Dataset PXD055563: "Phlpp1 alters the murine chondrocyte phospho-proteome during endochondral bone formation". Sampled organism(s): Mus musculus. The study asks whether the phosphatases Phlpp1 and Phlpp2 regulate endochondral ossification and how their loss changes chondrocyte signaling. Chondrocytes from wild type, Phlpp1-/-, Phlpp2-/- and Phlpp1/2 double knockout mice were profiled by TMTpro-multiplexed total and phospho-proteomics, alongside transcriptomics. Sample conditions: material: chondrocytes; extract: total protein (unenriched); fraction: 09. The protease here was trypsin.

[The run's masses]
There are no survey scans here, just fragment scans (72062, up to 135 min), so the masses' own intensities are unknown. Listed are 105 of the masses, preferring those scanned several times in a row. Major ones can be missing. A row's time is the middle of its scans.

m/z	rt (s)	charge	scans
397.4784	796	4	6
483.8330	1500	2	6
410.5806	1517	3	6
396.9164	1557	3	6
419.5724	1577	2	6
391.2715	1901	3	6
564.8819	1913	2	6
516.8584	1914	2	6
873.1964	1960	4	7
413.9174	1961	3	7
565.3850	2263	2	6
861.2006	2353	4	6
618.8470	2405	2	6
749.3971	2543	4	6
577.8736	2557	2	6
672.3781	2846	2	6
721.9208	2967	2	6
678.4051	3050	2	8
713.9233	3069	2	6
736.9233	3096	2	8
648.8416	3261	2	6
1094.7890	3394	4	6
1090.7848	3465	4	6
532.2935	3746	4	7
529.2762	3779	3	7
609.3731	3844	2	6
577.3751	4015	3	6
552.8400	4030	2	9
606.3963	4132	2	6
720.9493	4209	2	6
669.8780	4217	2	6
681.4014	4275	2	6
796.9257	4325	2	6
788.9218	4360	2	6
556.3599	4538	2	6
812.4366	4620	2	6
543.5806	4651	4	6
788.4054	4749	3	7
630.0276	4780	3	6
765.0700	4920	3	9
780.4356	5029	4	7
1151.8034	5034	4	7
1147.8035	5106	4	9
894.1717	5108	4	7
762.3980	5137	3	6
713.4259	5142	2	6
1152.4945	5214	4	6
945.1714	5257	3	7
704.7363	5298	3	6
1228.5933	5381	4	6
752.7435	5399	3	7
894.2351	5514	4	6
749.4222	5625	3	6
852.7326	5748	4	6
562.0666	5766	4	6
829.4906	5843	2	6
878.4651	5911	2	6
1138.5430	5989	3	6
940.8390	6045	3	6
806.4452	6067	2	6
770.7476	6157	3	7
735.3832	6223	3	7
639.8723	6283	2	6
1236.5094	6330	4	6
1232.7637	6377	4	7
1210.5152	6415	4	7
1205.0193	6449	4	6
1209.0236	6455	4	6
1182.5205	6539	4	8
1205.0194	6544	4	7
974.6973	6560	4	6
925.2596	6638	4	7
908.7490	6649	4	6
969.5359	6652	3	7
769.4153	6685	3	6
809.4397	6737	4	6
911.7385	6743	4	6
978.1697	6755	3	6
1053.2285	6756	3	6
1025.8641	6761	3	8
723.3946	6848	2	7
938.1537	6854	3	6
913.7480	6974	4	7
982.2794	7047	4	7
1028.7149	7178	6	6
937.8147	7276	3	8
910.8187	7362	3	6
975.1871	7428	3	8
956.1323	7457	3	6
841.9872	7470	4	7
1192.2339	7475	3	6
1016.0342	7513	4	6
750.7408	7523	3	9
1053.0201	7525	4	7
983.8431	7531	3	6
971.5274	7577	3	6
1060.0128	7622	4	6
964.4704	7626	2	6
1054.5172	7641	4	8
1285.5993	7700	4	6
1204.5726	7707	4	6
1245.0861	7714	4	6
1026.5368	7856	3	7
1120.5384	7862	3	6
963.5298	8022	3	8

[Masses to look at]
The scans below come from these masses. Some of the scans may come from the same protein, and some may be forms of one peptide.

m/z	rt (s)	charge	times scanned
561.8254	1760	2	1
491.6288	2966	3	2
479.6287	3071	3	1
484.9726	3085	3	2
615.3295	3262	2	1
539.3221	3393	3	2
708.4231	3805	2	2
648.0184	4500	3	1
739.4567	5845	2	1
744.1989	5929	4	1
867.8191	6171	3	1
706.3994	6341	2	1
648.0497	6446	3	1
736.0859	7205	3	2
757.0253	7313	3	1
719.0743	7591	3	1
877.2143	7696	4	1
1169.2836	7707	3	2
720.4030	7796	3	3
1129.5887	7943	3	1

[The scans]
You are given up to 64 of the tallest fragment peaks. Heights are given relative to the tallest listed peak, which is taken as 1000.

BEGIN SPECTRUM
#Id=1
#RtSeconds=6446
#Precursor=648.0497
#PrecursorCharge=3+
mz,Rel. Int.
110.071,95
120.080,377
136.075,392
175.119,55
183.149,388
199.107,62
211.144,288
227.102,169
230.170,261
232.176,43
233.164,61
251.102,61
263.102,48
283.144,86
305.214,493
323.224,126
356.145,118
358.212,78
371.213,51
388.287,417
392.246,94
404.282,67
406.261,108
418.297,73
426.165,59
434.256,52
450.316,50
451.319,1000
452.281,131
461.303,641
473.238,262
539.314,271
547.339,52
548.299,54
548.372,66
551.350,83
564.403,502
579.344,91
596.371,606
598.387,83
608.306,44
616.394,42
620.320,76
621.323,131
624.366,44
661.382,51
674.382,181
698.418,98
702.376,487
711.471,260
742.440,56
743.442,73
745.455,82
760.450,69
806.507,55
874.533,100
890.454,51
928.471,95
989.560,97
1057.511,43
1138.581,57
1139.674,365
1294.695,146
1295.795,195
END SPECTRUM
Top candidate: YK[+304.2071]PLFDYFIK[+304.2071], 99%
Source protein: Isoleucine--tRNA ligase, cytoplasmic (Iars1, Q8BU30)
Assigned peaks: 451.319: y1 | 564.403: y2 | 711.471: y3 | 874.533: y4 | 989.560: y5 | 596.371: b2 | 806.507: b4 | 579.344: b2-NH3 | 358.212: PLF internal | 426.165: FDY internal | 473.238: PLFD internal | 120.080: imm(F) | 136.075: imm(Y) | 305.214: cleaved tag

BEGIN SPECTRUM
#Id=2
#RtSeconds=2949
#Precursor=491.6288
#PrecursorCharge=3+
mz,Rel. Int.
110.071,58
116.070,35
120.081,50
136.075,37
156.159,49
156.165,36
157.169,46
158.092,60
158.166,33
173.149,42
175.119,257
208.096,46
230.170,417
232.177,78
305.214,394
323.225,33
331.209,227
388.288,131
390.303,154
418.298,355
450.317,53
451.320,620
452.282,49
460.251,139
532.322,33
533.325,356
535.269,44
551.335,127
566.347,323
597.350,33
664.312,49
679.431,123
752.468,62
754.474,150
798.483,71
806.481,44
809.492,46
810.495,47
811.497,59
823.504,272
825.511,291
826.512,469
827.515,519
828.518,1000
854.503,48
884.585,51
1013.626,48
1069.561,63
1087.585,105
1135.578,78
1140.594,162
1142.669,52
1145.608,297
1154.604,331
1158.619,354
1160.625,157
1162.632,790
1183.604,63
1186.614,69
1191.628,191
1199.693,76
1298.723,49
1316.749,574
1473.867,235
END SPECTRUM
Top candidate: [+304.2071]-FK[+304.2071]EEGVR, 90%
Source protein: Isoleucine--tRNA ligase, cytoplasmic (Iars1, Q8BU30)
Assigned peaks: 175.119: y1 | 331.209: y3 | 460.251: y4 | 452.282: b1 | 884.585: b2 | 1013.626: b3 | 1142.669: b4 | 1199.693: b5 | 158.092: y1-NH3 | 120.081: imm(F) | 305.214: cleaved tag

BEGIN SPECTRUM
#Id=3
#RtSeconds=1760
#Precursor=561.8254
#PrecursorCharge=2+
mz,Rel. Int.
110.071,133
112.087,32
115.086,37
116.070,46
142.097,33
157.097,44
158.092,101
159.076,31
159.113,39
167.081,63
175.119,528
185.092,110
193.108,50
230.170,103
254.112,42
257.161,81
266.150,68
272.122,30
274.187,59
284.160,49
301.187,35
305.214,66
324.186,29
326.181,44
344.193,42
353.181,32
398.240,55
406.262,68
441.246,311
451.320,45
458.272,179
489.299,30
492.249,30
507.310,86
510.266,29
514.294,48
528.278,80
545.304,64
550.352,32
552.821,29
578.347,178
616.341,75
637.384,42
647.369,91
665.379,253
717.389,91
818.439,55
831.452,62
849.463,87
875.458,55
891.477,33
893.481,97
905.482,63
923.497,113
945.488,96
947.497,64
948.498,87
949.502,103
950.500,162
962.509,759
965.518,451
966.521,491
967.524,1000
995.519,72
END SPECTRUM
Top candidate: [+304.2071]-TTASPSVR, 99%
Source protein: Rab GTPase-activating protein 1 (Rabgap1, A2AWA9)
Assigned peaks: 175.119: y1 | 274.187: y2 | 458.272: y4 | 545.304: y5 | 616.341: y6 | 717.389: y7 | 406.262: b1 | 507.310: b2 | 578.347: b3 | 665.379: b4 | 849.463: b6 | 158.092: y1-NH3 | 257.161: y2-NH3 | 344.193: y3-NH3 | 441.246: y4-NH3 | 528.278: y5-NH3 | 489.299: b2-H2O | 647.369: b4-H2O | 831.452: b6-H2O | 550.352: a3 | 637.384: a4 | 552.821: prec-H2O^2+ | 254.112: SPS-H2O internal | 266.150: PSV-H2O internal | 272.122: SPS internal | 284.160: PSV internal | 112.087: imm(R-NH3) | 305.214: cleaved tag

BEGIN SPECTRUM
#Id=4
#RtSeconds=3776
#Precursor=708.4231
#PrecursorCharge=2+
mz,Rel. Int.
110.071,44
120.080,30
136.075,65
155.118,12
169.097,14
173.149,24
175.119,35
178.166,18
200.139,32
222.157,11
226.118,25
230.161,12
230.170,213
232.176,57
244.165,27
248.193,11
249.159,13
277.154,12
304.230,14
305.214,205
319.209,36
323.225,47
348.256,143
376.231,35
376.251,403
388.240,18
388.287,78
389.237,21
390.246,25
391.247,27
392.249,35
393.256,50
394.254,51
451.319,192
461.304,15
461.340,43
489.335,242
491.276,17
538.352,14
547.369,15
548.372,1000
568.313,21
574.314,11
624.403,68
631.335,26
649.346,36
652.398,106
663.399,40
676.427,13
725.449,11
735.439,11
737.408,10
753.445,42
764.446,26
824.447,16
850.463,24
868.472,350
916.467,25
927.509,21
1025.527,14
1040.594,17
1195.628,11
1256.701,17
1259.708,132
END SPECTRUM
Top candidate: [+304.2071]-ALYTDPK[+304.2071], 99%
Source protein: Retinoid-inducible serine carboxypeptidase (Scpep1, Q920A5)
Assigned peaks: 451.319: y1 | 548.372: y2 | 663.399: y3 | 764.446: y4 | 927.509: y5 | 1040.594: y6 | 376.251: b1 | 489.335: b2 | 652.398: b3 | 753.445: b4 | 868.472: b5 | 735.439: b4-H2O | 850.463: b5-H2O | 348.256: a1 | 461.340: a2 | 624.403: a3 | 725.449: a4 | 249.159: LY-CO internal | 277.154: LY internal | 136.075: imm(Y) | 305.214: cleaved tag

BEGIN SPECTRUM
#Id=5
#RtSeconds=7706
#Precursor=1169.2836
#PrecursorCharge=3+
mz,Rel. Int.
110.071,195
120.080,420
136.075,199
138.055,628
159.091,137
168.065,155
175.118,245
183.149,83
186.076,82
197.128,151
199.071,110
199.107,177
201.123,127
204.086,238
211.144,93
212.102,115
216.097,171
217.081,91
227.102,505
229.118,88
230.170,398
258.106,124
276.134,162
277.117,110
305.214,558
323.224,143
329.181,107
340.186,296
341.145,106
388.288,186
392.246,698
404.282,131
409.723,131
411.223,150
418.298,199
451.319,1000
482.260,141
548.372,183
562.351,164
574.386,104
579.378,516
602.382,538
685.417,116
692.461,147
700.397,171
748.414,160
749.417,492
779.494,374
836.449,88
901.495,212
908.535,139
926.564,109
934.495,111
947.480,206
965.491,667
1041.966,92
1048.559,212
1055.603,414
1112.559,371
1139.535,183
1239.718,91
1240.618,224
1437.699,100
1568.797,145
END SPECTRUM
Top candidate: [+304.2071]-SPLM[+15.9949]SEFQSQISSNPELAAIFESIQK[+304.2071], 99%
Source protein: Cullin-associated NEDD8-dissociated protein 1 (Cand1, Q6ZQ38)
Assigned peaks: 451.319: y1 | 579.378: y2 | 692.461: y3 | 779.494: y4 | 908.535: y5 | 1055.603: y6 | 1239.718: y8 | 392.246: b1 | 602.382: b3 | 749.417: b4 | 836.449: b5 | 965.491: b6 | 1112.559: b7 | 1240.618: b8 | 1568.797: b11 | 562.351: y2-NH3 | 685.417: b4-CH4SO | 901.495: b6-CH4SO | 947.480: b6-H2O | 1048.559: b7-CH4SO | 1437.699: b10-H2O | 574.386: a3 | 183.149: PL-CO internal | 199.071: SE-H2O internal | 199.107: PE-CO internal | 201.123: IS internal | 211.144: PL internal | 212.102: NP internal | 216.097: QS internal | 217.081: SE internal | 227.102: PE internal | 276.134: FQ internal | 277.117: EF internal | 329.181: SQI internal | 340.186: PEL internal | 341.145: NPE internal | 411.223: PELA internal | 482.260: PELAA internal | 120.080: imm(F) | 305.214: cleaved tag

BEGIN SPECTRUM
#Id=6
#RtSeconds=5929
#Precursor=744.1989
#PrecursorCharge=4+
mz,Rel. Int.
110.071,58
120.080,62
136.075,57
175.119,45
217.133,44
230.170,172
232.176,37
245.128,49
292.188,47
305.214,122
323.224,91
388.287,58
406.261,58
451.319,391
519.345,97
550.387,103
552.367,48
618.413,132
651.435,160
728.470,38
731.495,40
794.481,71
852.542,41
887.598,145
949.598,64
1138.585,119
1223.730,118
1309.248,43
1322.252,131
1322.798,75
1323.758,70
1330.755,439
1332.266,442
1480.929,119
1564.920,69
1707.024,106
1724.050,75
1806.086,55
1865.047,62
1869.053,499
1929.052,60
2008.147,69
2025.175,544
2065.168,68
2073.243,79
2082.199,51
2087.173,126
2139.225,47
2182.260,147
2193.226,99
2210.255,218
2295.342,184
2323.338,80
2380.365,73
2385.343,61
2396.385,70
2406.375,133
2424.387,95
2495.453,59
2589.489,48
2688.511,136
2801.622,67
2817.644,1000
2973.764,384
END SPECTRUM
Top candidate: [+304.2071]-TIVIRPPFLRPEVSDGQITVK[+304.2071], 99%
Source protein: Palmitoyltransferase ZDHHC5 (Zdhhc5, Q8VDZ4)
Assigned peaks: 451.319: y1 | 550.387: y2 | 651.435: y3 | 949.598: y6 | 2087.173: y16 | 406.261: b1 | 519.345: b2 | 618.413: b3 | 731.495: b4 | 887.598: b5 | 1724.050: b12 | 2025.175: b15 | 2082.199: b16 | 2210.255: b17 | 2323.338: b18 | 2424.387: b19 | 1480.929: b10-NH3 | 1707.024: b12-NH3 | 1806.086: b13-NH3 | 2008.147: b15-NH3 | 2065.168: b16-NH3 | 2193.226: b17-NH3 | 2406.375: b19-H2O | 2182.260: a17 | 2295.342: a18 | 2396.385: a19 | 2973.764: prec | 120.080: imm(F) | 305.214: cleaved tag

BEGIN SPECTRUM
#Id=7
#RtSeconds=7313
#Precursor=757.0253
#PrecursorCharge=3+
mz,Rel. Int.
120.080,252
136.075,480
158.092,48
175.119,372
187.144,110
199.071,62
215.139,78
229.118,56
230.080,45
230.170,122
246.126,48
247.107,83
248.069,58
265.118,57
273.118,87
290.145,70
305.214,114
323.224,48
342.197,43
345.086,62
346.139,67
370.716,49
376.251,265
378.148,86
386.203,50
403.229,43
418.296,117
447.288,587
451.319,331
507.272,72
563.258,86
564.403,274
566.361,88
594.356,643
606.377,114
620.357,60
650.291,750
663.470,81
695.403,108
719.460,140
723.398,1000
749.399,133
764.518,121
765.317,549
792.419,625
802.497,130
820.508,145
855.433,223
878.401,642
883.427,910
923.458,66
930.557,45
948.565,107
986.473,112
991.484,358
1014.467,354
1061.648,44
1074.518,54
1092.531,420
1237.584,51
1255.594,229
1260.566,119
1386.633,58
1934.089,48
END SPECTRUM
Top candidate: [+304.2071]-AAFEC[+57.0215]MYTLLDSC[+57.0215]LDR, 99%
Source protein: Cullin-associated NEDD8-dissociated protein 1 (Cand1, Q6ZQ38)
Assigned peaks: 175.119: y1 | 290.145: y2 | 403.229: y3 | 563.258: y4 | 650.291: y5 | 765.317: y6 | 878.401: y7 | 991.484: y8 | 1092.531: y9 | 1255.594: y10 | 1386.633: y11 | 376.251: b1 | 447.288: b2 | 594.356: b3 | 723.398: b4 | 883.427: b5 | 1014.467: b6 | 158.092: y1-NH3 | 273.118: y2-NH3 | 386.203: y3-NH3 | 1074.518: y9-H2O | 1237.584: y10-H2O | 1260.566: b8-H2O | 566.361: a3 | 695.403: a4 | 855.433: a5 | 986.473: a6 | 187.144: TL-CO internal | 215.139: TL internal | 229.118: LD internal | 247.107: YT-H2O internal | 248.069: SC[+57.0215] internal | 265.118: YT internal | 120.080: imm(F) | 136.075: imm(Y) | 305.214: cleaved tag
Likely interfering peptide: [+304.2071]-ITSLTQLTDNLTVLK[+304.2071], charge 3, m/z 756.79; its peaks: 451.319: y1 | 564.403: y2 | 606.377: b3 | 663.470: y3 | 719.460: b4 | 764.518: y4 | 820.508: b5 | 948.565: b6 | 1061.648: b7

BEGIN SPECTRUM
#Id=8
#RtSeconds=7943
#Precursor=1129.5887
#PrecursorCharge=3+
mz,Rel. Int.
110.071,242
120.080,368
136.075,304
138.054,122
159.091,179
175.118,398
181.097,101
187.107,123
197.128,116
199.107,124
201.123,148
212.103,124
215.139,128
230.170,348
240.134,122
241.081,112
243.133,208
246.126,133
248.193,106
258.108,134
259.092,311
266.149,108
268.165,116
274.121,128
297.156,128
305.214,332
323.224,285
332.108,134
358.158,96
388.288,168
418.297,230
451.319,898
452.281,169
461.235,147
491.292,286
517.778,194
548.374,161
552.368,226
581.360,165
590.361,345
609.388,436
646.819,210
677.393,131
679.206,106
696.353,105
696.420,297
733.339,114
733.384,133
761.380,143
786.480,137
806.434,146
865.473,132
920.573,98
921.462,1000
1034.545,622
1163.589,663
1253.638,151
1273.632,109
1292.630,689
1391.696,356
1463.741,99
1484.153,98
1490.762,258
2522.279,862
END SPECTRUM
Top candidate: [+304.2071]-WVSEDLEEVVC[+57.0215]IGSVAELEELSGTK[+304.2071], 99%
Source protein: Isoleucine--tRNA ligase, cytoplasmic (Iars1, Q8BU30)
Assigned peaks: 451.319: y1 | 552.368: y2 | 609.388: y3 | 696.420: y4 | 491.292: b1 | 590.361: b2 | 677.393: b3 | 806.434: b4 | 921.462: b5 | 1034.545: b6 | 1163.589: b7 | 1292.630: b8 | 1391.696: b9 | 1490.762: b10 | 187.107: VS internal | 201.123: LS internal | 215.139: LE-CO internal | 241.081: EE-H2O internal | 243.133: LE internal | 246.126: C[+57.0215]I-CO internal | 259.092: EE internal | 274.121: C[+57.0215]I internal | 332.108: SED internal | 358.158: EDL internal | 159.091: imm(W) | 305.214: cleaved tag

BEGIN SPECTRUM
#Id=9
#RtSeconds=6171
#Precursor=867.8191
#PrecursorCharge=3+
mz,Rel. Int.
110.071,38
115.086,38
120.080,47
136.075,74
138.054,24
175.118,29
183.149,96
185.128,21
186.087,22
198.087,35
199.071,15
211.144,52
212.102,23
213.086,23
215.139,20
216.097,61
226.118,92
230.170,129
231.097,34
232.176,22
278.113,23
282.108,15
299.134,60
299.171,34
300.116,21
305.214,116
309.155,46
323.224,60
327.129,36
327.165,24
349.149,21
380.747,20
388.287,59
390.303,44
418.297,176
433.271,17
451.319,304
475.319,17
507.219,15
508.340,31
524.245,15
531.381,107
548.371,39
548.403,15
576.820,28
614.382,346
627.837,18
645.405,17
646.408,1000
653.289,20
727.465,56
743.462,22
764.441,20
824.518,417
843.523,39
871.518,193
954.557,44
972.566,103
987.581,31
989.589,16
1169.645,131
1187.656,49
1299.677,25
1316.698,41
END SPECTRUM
Top candidate: [+304.2071]-LLDPQTNTEIANYPIYK[+304.2071], 99%
Source protein: Rab GTPase-activating protein 1 (Rabgap1, A2AWA9)
Assigned peaks: 451.319: y1 | 614.382: y2 | 727.465: y3 | 824.518: y4 | 987.581: y5 | 418.297: b1 | 531.381: b2 | 646.408: b3 | 743.462: b4 | 871.518: b5 | 972.566: b6 | 1187.656: b8 | 1316.698: b9 | 954.557: b6-H2O | 1169.645: b8-H2O | 1299.677: b9-NH3 | 390.303: a1 | 843.523: a5 | 183.149: PI-CO internal | 185.128: IA internal | 186.087: AN internal | 198.087: TN-H2O internal | 211.144: PI internal | 213.086: DP internal | 216.097: TN internal | 226.118: PQ internal | 231.097: TE internal | 278.113: NY internal | 299.171: IAN internal | 309.155: PQT-H2O internal | 327.165: PQT internal | 349.149: ANY internal | 136.075: imm(Y) | 305.214: cleaved tag

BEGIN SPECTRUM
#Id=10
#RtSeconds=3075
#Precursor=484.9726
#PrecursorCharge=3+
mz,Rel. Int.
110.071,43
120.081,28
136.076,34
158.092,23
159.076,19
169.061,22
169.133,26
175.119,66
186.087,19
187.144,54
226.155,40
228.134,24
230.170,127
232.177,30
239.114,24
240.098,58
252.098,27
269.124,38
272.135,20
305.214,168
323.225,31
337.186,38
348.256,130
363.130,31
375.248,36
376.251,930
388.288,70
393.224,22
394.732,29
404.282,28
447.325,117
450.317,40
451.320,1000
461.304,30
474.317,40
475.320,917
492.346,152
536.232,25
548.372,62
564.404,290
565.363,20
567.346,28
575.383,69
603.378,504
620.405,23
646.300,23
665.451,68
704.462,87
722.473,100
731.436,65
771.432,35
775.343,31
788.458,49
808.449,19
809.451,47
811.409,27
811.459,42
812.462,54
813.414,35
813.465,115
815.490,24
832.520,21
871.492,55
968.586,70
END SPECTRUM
Top candidate: [+304.2071]-AVQQGTIK[+304.2071], 99%
Source protein: Retinoid-inducible serine carboxypeptidase (Scpep1, Q920A5)
Assigned peaks: 451.320: y1 | 564.404: y2 | 665.451: y3 | 722.473: y4 | 376.251: b1 | 475.320: b2 | 603.378: b3 | 731.436: b4 | 788.458: b5 | 704.462: y4-H2O | 832.520: y5-H2O | 771.432: b5-NH3 | 871.492: b6-H2O | 348.256: a1 | 447.325: a2 | 575.383: a3 | 158.092: QG-CO internal | 159.076: GT internal | 186.087: QG internal | 228.134: VQ internal | 305.214: cleaved tag

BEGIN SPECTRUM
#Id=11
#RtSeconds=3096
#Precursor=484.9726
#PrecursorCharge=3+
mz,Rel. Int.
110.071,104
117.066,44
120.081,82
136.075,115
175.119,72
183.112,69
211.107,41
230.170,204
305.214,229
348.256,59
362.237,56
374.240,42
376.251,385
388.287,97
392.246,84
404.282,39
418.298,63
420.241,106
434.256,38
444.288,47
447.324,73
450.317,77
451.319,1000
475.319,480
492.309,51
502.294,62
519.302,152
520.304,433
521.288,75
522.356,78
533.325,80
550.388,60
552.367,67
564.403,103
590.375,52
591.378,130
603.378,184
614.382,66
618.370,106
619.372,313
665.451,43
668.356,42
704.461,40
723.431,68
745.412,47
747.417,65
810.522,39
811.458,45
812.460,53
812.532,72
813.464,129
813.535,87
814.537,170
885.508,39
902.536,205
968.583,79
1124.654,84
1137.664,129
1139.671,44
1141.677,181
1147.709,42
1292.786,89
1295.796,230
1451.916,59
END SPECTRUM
Same precursor as scan 10 and at about the same time. Recurring here: that scan's b1, b2, b3, y1, y2 and y3.
Top candidate: [+304.2071]-AVQQGTIK[+304.2071], 99%
Source protein: Retinoid-inducible serine carboxypeptidase (Scpep1, Q920A5)
Assigned peaks: 451.319: y1 | 564.403: y2 | 665.451: y3 | 376.251: b1 | 475.319: b2 | 603.378: b3 | 704.461: y4-H2O | 348.256: a1 | 447.324: a2 | 305.214: cleaved tag

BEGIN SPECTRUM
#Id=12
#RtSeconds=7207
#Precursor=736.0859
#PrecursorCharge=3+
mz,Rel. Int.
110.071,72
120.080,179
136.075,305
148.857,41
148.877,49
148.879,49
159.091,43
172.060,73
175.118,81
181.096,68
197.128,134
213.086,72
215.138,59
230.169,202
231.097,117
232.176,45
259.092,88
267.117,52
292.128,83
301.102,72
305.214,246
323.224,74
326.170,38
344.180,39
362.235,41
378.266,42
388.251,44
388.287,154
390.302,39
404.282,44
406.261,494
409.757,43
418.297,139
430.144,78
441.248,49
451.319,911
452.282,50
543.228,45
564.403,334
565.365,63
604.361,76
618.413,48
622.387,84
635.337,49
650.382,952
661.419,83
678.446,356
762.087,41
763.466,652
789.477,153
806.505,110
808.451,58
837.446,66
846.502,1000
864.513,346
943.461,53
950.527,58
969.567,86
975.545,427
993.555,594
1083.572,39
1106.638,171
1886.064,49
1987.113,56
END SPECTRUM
Top candidate: [+304.2071]-TPFLTELMYQNLK[+304.2071], 99%
Source protein: Isoleucine--tRNA ligase, cytoplasmic (Iars1, Q8BU30)
Assigned peaks: 451.319: y1 | 564.403: y2 | 678.446: y3 | 806.505: y4 | 969.567: y5 | 406.261: b1 | 650.382: b3 | 763.466: b4 | 864.513: b5 | 993.555: b6 | 1106.638: b7 | 661.419: y3-NH3 | 789.477: y4-NH3 | 1083.572: y6-NH3 | 846.502: b5-H2O | 975.545: b6-H2O | 378.266: a1 | 622.387: a3 | 197.128: LT-H2O internal | 213.086: TE-H2O internal | 215.138: LT internal | 231.097: TE internal | 292.128: YQ internal | 326.170: LTE-H2O internal | 344.180: LTE internal | 120.080: imm(F) | 136.075: imm(Y) | 305.214: cleaved tag

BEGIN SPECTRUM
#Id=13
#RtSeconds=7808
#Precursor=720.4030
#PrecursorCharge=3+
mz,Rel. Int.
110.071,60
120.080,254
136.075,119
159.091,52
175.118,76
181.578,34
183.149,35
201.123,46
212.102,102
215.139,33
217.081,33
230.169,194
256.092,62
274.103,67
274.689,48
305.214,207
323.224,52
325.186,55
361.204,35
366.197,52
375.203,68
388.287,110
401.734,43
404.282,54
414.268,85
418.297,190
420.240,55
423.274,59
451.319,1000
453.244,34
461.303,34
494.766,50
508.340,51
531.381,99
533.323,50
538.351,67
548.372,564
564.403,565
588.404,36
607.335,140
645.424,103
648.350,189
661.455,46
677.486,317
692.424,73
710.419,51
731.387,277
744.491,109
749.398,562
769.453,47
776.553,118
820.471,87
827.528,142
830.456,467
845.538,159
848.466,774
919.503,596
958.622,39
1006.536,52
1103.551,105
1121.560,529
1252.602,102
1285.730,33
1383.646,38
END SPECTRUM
Top candidate: [+304.2071]-DLDTVASDMMVLLK[+304.2071], 99%
Source protein: Retinoid-inducible serine carboxypeptidase (Scpep1, Q920A5)
Assigned peaks: 451.319: y1 | 564.403: y2 | 677.486: y3 | 776.553: y4 | 420.240: b1 | 533.323: b2 | 648.350: b3 | 749.398: b4 | 848.466: b5 | 919.503: b6 | 1006.536: b7 | 1121.560: b8 | 1252.602: b9 | 1383.646: b10 | 731.387: b4-H2O | 830.456: b5-H2O | 1103.551: b8-H2O | 820.471: a5 | 201.123: TV internal | 217.081: DT internal | 256.092: ASD-H2O internal | 274.103: ASD internal | 305.214: cleaved tag

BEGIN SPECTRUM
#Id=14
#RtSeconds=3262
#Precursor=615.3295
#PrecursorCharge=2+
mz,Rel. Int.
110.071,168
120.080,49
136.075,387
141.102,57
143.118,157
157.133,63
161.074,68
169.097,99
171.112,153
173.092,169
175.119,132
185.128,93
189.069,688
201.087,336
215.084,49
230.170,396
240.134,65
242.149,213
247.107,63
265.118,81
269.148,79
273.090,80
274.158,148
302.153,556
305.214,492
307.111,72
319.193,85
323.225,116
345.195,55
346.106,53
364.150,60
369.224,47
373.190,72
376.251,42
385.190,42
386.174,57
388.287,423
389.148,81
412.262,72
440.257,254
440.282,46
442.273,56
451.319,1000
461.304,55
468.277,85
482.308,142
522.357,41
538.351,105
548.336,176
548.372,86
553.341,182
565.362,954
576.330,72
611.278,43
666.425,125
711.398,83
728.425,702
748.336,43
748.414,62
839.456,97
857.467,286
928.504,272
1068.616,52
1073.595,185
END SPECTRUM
Top candidate: MGIAEYNK[+304.2071], 99%
Source protein: Isoleucine--tRNA ligase, cytoplasmic (Iars1, Q8BU30)
Assigned peaks: 451.319: y1 | 565.362: y2 | 728.425: y3 | 857.467: y4 | 928.504: y5 | 189.069: b2 | 302.153: b3 | 373.190: b4 | 548.336: y2-NH3 | 711.398: y3-NH3 | 839.456: y4-H2O | 161.074: a2 | 274.158: a3 | 345.195: a4 | 143.118: GI-CO internal | 157.133: IA-CO internal | 171.112: GI internal | 173.092: AE-CO internal | 185.128: IA internal | 201.087: AE internal | 242.149: GIA internal | 364.150: AEY internal | 136.075: imm(Y) | 305.214: cleaved tag

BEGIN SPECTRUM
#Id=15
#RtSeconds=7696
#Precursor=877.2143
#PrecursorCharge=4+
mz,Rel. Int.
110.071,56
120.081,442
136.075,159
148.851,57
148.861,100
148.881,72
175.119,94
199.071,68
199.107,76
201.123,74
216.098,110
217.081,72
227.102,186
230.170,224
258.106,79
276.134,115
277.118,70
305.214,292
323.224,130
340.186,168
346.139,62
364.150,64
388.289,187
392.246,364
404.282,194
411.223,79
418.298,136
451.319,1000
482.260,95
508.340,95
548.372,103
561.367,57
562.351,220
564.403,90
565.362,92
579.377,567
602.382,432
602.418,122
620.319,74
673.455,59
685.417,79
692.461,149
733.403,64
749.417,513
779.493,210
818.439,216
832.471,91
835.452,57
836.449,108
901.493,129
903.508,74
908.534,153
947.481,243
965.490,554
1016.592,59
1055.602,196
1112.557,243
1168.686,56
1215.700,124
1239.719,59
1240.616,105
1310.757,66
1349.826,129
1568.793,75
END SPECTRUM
The same neutral mass as scan 5, in a different charge state and at about the same time. Recurring here: that scan's b11, y1, y2, y3, y4, y5, y6 and y8.
Top candidate: [+304.2071]-SPLM[+15.9949]SEFQSQISSNPELAAIFESIQK[+304.2071], 99%
Source protein: Cullin-associated NEDD8-dissociated protein 1 (Cand1, Q6ZQ38)
Assigned peaks: 451.319: y1 | 579.377: y2 | 692.461: y3 | 779.493: y4 | 908.534: y5 | 1055.602: y6 | 1168.686: y7 | 1239.719: y8 | 1310.757: y9 | 392.246: b1 | 602.382: b3 | 749.417: b4 | 836.449: b5 | 965.490: b6 | 1112.557: b7 | 1240.616: b8 | 1568.793: b11 | 561.367: y2-H2O | 562.351: y2-NH3 | 685.417: b4-CH4SO | 818.439: b5-H2O | 901.493: b6-CH4SO | 947.481: b6-H2O | 199.071: SE-H2O internal | 199.107: PE-CO internal | 201.123: IS internal | 216.098: QS internal | 217.081: SE internal | 227.102: PE internal | 276.134: FQ internal | 277.118: EF internal | 340.186: PEL internal | 346.139: SEF-H2O internal | 364.150: SEF internal | 411.223: PELA internal | 482.260: PELAA internal | 120.081: imm(F) | 305.214: cleaved tag

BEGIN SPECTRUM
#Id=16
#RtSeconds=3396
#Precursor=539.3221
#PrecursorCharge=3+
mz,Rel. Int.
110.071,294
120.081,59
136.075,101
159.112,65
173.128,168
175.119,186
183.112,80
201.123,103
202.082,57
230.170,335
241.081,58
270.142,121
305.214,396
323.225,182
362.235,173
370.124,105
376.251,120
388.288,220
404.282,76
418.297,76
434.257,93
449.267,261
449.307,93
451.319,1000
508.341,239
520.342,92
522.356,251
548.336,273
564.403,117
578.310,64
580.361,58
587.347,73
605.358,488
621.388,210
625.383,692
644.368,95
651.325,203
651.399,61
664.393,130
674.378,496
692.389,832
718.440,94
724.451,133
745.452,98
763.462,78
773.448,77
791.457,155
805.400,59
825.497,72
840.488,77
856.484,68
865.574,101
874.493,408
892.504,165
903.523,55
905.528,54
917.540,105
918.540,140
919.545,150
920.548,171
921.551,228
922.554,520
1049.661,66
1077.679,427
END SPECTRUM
Top candidate: [+304.2071]-GSVGSVTVSSK[+304.2071], 99%
Source protein: Protein EFR3 homolog A (Efr3a, Q8BG67)
Assigned peaks: 451.319: y1 | 625.383: y3 | 724.451: y4 | 825.497: y5 | 362.235: b1 | 449.267: b2 | 548.336: b3 | 605.358: b4 | 692.389: b5 | 791.457: b6 | 892.504: b7 | 587.347: b4-H2O | 674.378: b5-H2O | 773.448: b6-H2O | 874.493: b7-H2O | 520.342: a3 | 664.393: a5 | 763.462: a6 | 173.128: VT-CO internal | 183.112: VT-H2O internal | 201.123: VT internal | 305.214: cleaved tag

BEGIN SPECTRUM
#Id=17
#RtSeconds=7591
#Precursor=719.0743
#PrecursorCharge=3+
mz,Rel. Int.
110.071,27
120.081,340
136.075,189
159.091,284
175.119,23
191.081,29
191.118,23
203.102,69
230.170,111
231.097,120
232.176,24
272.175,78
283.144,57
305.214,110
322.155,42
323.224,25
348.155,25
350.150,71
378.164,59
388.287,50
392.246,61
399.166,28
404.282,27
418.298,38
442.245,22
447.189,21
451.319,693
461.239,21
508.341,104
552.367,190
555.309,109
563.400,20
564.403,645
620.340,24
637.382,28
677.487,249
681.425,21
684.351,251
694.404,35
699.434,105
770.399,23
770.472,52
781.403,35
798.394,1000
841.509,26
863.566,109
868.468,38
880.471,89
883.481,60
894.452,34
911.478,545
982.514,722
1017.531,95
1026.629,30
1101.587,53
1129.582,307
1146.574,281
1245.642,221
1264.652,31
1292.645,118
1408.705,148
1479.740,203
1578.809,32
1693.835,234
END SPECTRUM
Top candidate: [+304.2071]-SYENLAFYWILK[+304.2071], 99%
Source protein: Retinoid-inducible serine carboxypeptidase (Scpep1, Q920A5)
Assigned peaks: 451.319: y1 | 564.403: y2 | 677.487: y3 | 863.566: y4 | 1026.629: y5 | 392.246: b1 | 555.309: b2 | 684.351: b3 | 798.394: b4 | 911.478: b5 | 982.514: b6 | 1129.582: b7 | 1292.645: b8 | 894.452: b5-NH3 | 770.399: a4 | 883.481: a5 | 1101.587: a7 | 1264.652: a8 | 322.155: YW-CO internal | 350.150: YW internal | 120.081: imm(F) | 136.075: imm(Y) | 159.091: imm(W) | 305.214: cleaved tag

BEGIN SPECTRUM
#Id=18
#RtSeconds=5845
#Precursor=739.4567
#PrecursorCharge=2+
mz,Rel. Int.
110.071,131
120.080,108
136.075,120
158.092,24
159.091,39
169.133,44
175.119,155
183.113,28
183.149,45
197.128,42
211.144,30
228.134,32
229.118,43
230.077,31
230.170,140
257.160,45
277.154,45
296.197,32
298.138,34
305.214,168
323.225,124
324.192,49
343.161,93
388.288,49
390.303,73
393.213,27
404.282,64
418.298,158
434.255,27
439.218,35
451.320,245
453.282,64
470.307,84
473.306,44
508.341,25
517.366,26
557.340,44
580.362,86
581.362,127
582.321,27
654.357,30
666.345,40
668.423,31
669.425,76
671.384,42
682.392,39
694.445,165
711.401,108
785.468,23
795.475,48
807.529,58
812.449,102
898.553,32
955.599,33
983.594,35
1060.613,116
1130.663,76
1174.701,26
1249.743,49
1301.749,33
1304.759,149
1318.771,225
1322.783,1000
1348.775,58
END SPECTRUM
Top candidate: [+304.2071]-LYLINSPVVR, 99%
Source protein: Isoleucine--tRNA ligase, cytoplasmic (Iars1, Q8BU30)
Assigned peaks: 175.119: y1 | 470.307: y4 | 557.340: y5 | 671.384: y6 | 1060.613: y9 | 418.298: b1 | 581.362: b2 | 694.445: b3 | 807.529: b4 | 158.092: y1-NH3 | 257.160: y2-NH3 | 453.282: y4-NH3 | 654.357: y6-NH3 | 390.303: a1 | 296.197: PVV internal | 136.075: imm(Y) | 305.214: cleaved tag

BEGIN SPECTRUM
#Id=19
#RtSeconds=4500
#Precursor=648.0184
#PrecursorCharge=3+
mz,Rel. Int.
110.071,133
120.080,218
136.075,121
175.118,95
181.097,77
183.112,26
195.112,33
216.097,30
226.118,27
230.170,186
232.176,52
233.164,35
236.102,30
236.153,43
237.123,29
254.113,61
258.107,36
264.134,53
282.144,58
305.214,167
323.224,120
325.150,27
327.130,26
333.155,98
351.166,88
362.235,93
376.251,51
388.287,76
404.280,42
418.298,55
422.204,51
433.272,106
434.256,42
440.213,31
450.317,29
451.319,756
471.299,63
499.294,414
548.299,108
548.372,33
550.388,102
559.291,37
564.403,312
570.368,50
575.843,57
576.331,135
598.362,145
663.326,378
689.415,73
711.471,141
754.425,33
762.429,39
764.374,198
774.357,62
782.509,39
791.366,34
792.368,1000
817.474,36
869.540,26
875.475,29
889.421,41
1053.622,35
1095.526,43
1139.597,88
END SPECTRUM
Top candidate: [+304.2071]-QDDEPPSSAFIK[+304.2071], 99%
Source protein: Small ribosomal subunit protein uS15m (Mrps15, Q9DC71)
Assigned peaks: 451.319: y1 | 564.403: y2 | 711.471: y3 | 782.509: y4 | 869.540: y5 | 1053.622: y7 | 575.843: y8^2+ | 433.272: b1 | 548.299: b2 | 663.326: b3 | 792.368: b4 | 889.421: b5 | 774.357: b4-H2O | 764.374: a4 | 195.112: PP internal | 264.134: PPS-H2O internal | 282.144: PPS internal | 440.213: PPSSA internal | 120.080: imm(F) | 305.214: cleaved tag
Likely interfering peptide: [+304.2071]-AAELQEQLSSEK[+304.2071], charge 3, m/z 647.70; its peaks: 576.331: b3 | 689.415: b4 | 754.425: y4 | 817.474: b5

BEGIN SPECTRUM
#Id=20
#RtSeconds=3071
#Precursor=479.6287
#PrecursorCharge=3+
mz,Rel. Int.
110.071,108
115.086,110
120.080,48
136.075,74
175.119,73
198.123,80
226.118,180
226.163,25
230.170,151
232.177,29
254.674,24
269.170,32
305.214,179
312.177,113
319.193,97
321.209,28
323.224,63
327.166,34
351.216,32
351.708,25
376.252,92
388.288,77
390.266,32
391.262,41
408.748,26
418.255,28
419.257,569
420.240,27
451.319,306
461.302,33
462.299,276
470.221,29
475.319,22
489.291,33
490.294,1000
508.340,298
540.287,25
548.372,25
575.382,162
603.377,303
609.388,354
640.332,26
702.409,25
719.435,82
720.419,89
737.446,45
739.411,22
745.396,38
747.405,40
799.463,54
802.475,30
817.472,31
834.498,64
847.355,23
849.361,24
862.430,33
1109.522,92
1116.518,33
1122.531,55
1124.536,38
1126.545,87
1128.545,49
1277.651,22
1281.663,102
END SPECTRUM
Top candidate: [+304.2071]-NAIPQTGK[+304.2071], 99%
Source protein: Nuclear transcription factor Y subunit beta (Nfyb, P63139)
Assigned peaks: 451.319: y1 | 226.163: y1^2+ | 508.340: y2 | 254.674: y2^2+ | 609.388: y3 | 737.446: y4 | 834.498: y5 | 419.257: b1 | 490.294: b2 | 603.377: b3 | 719.435: y4-H2O | 720.419: y4-NH3 | 817.472: y5-NH3 | 408.748: y5-H2O^2+ | 391.262: a1 | 462.299: a2 | 575.382: a3 | 198.123: PQ-CO internal | 226.118: PQ internal | 327.166: PQT internal | 305.214: cleaved tag

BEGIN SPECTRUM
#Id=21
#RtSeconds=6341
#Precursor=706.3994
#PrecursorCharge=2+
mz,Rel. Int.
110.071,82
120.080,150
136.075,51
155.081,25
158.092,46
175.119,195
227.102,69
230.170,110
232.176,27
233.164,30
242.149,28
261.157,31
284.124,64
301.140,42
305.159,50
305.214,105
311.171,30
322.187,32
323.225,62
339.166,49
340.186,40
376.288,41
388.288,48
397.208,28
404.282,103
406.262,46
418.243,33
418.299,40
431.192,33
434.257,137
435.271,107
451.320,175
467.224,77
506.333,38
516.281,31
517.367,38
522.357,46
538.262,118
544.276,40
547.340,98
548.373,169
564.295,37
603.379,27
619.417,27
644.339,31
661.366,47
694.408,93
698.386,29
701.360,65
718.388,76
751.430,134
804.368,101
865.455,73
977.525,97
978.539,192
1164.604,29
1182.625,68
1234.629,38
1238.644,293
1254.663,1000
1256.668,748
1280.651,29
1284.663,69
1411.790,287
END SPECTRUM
Top candidate: [+304.2071]-ELFGPELFR, 99%
Source protein: Replication factor C subunit 4 (Rfc4, Q99J62)
Assigned peaks: 175.119: y1 | 322.187: y2 | 435.271: y3 | 661.366: y5 | 718.388: y6 | 865.455: y7 | 978.539: y8 | 434.257: b1 | 547.340: b2 | 694.408: b3 | 751.430: b4 | 977.525: b6 | 158.092: y1-NH3 | 305.159: y2-NH3 | 418.243: y3-NH3 | 644.339: y5-NH3 | 701.360: y6-NH3 | 406.262: a1 | 1411.790: prec | 284.124: GPE internal | 340.186: PEL internal | 397.208: GPEL internal | 431.192: FGPE internal | 120.080: imm(F) | 305.214: cleaved tag

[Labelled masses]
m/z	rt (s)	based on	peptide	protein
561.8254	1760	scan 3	[+304.2071]-TTASPSVR	Rabgap1
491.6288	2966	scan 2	[+304.2071]-FK[+304.2071]EEGVR	Iars1
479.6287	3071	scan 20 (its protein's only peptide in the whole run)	[+304.2071]-NAIPQTGK[+304.2071]	Nfyb (rests on one peptide)
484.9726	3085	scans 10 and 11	[+304.2071]-AVQQGTIK[+304.2071]	Scpep1
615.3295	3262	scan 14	MGIAEYNK[+304.2071]	Iars1
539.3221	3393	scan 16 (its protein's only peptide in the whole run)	[+304.2071]-GSVGSVTVSSK[+304.2071]	Efr3a (rests on one peptide)
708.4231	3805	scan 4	[+304.2071]-ALYTDPK[+304.2071]	Scpep1
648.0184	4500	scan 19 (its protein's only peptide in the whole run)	[+304.2071]-QDDEPPSSAFIK[+304.2071]	Mrps15 (rests on one peptide)
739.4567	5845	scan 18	[+304.2071]-LYLINSPVVR	Iars1
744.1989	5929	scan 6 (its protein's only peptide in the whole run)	[+304.2071]-TIVIRPPFLRPEVSDGQITVK[+304.2071]	Zdhhc5 (rests on one peptide)
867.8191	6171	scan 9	[+304.2071]-LLDPQTNTEIANYPIYK[+304.2071]	Rabgap1
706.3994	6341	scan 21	[+304.2071]-ELFGPELFR	Rfc4
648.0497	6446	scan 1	YK[+304.2071]PLFDYFIK[+304.2071]	Iars1
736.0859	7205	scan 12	[+304.2071]-TPFLTELMYQNLK[+304.2071]	Iars1
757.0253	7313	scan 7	[+304.2071]-AAFEC[+57.0215]MYTLLDSC[+57.0215]LDR	Cand1
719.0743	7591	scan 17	[+304.2071]-SYENLAFYWILK[+304.2071]	Scpep1
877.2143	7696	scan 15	[+304.2071]-SPLM[+15.9949]SEFQSQISSNPELAAIFESIQK[+304.2071]	Cand1
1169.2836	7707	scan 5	[+304.2071]-SPLM[+15.9949]SEFQSQISSNPELAAIFESIQK[+304.2071]	Cand1
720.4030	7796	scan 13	[+304.2071]-DLDTVASDMMVLLK[+304.2071]	Scpep1
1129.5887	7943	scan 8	[+304.2071]-WVSEDLEEVVC[+57.0215]IGSVAELEELSGTK[+304.2071]	Iars1

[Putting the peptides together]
- Scans 1, 2, 8, 12, 14 and 18: 6 peptides of Isoleucine--tRNA ligase, cytoplasmic (Iars1, Q8BU30). These scans cover residues 111-118, 289-298, 470-494, 625-634, 640-646 and 773-785 of its 1262 residues.
- Scans 3 and 9: 2 peptides of Rab GTPase-activating protein 1 (Rabgap1, A2AWA9). These scans cover residues 193-209 and 483-490 of its 1064 residues.
- Scans 4, 10, 11, 13 and 17: 4 peptides of Retinoid-inducible serine carboxypeptidase (Scpep1, Q920A5). These scans cover residues 134-147, 183-190, 401-407 and 417-428 of its 452 residues.
- Scans 5, 7 and 15: 2 peptides of Cullin-associated NEDD8-dissociated protein 1 (Cand1, Q6ZQ38). These scans cover residues 1084-1099 and 1192-1217 of its 1230 residues.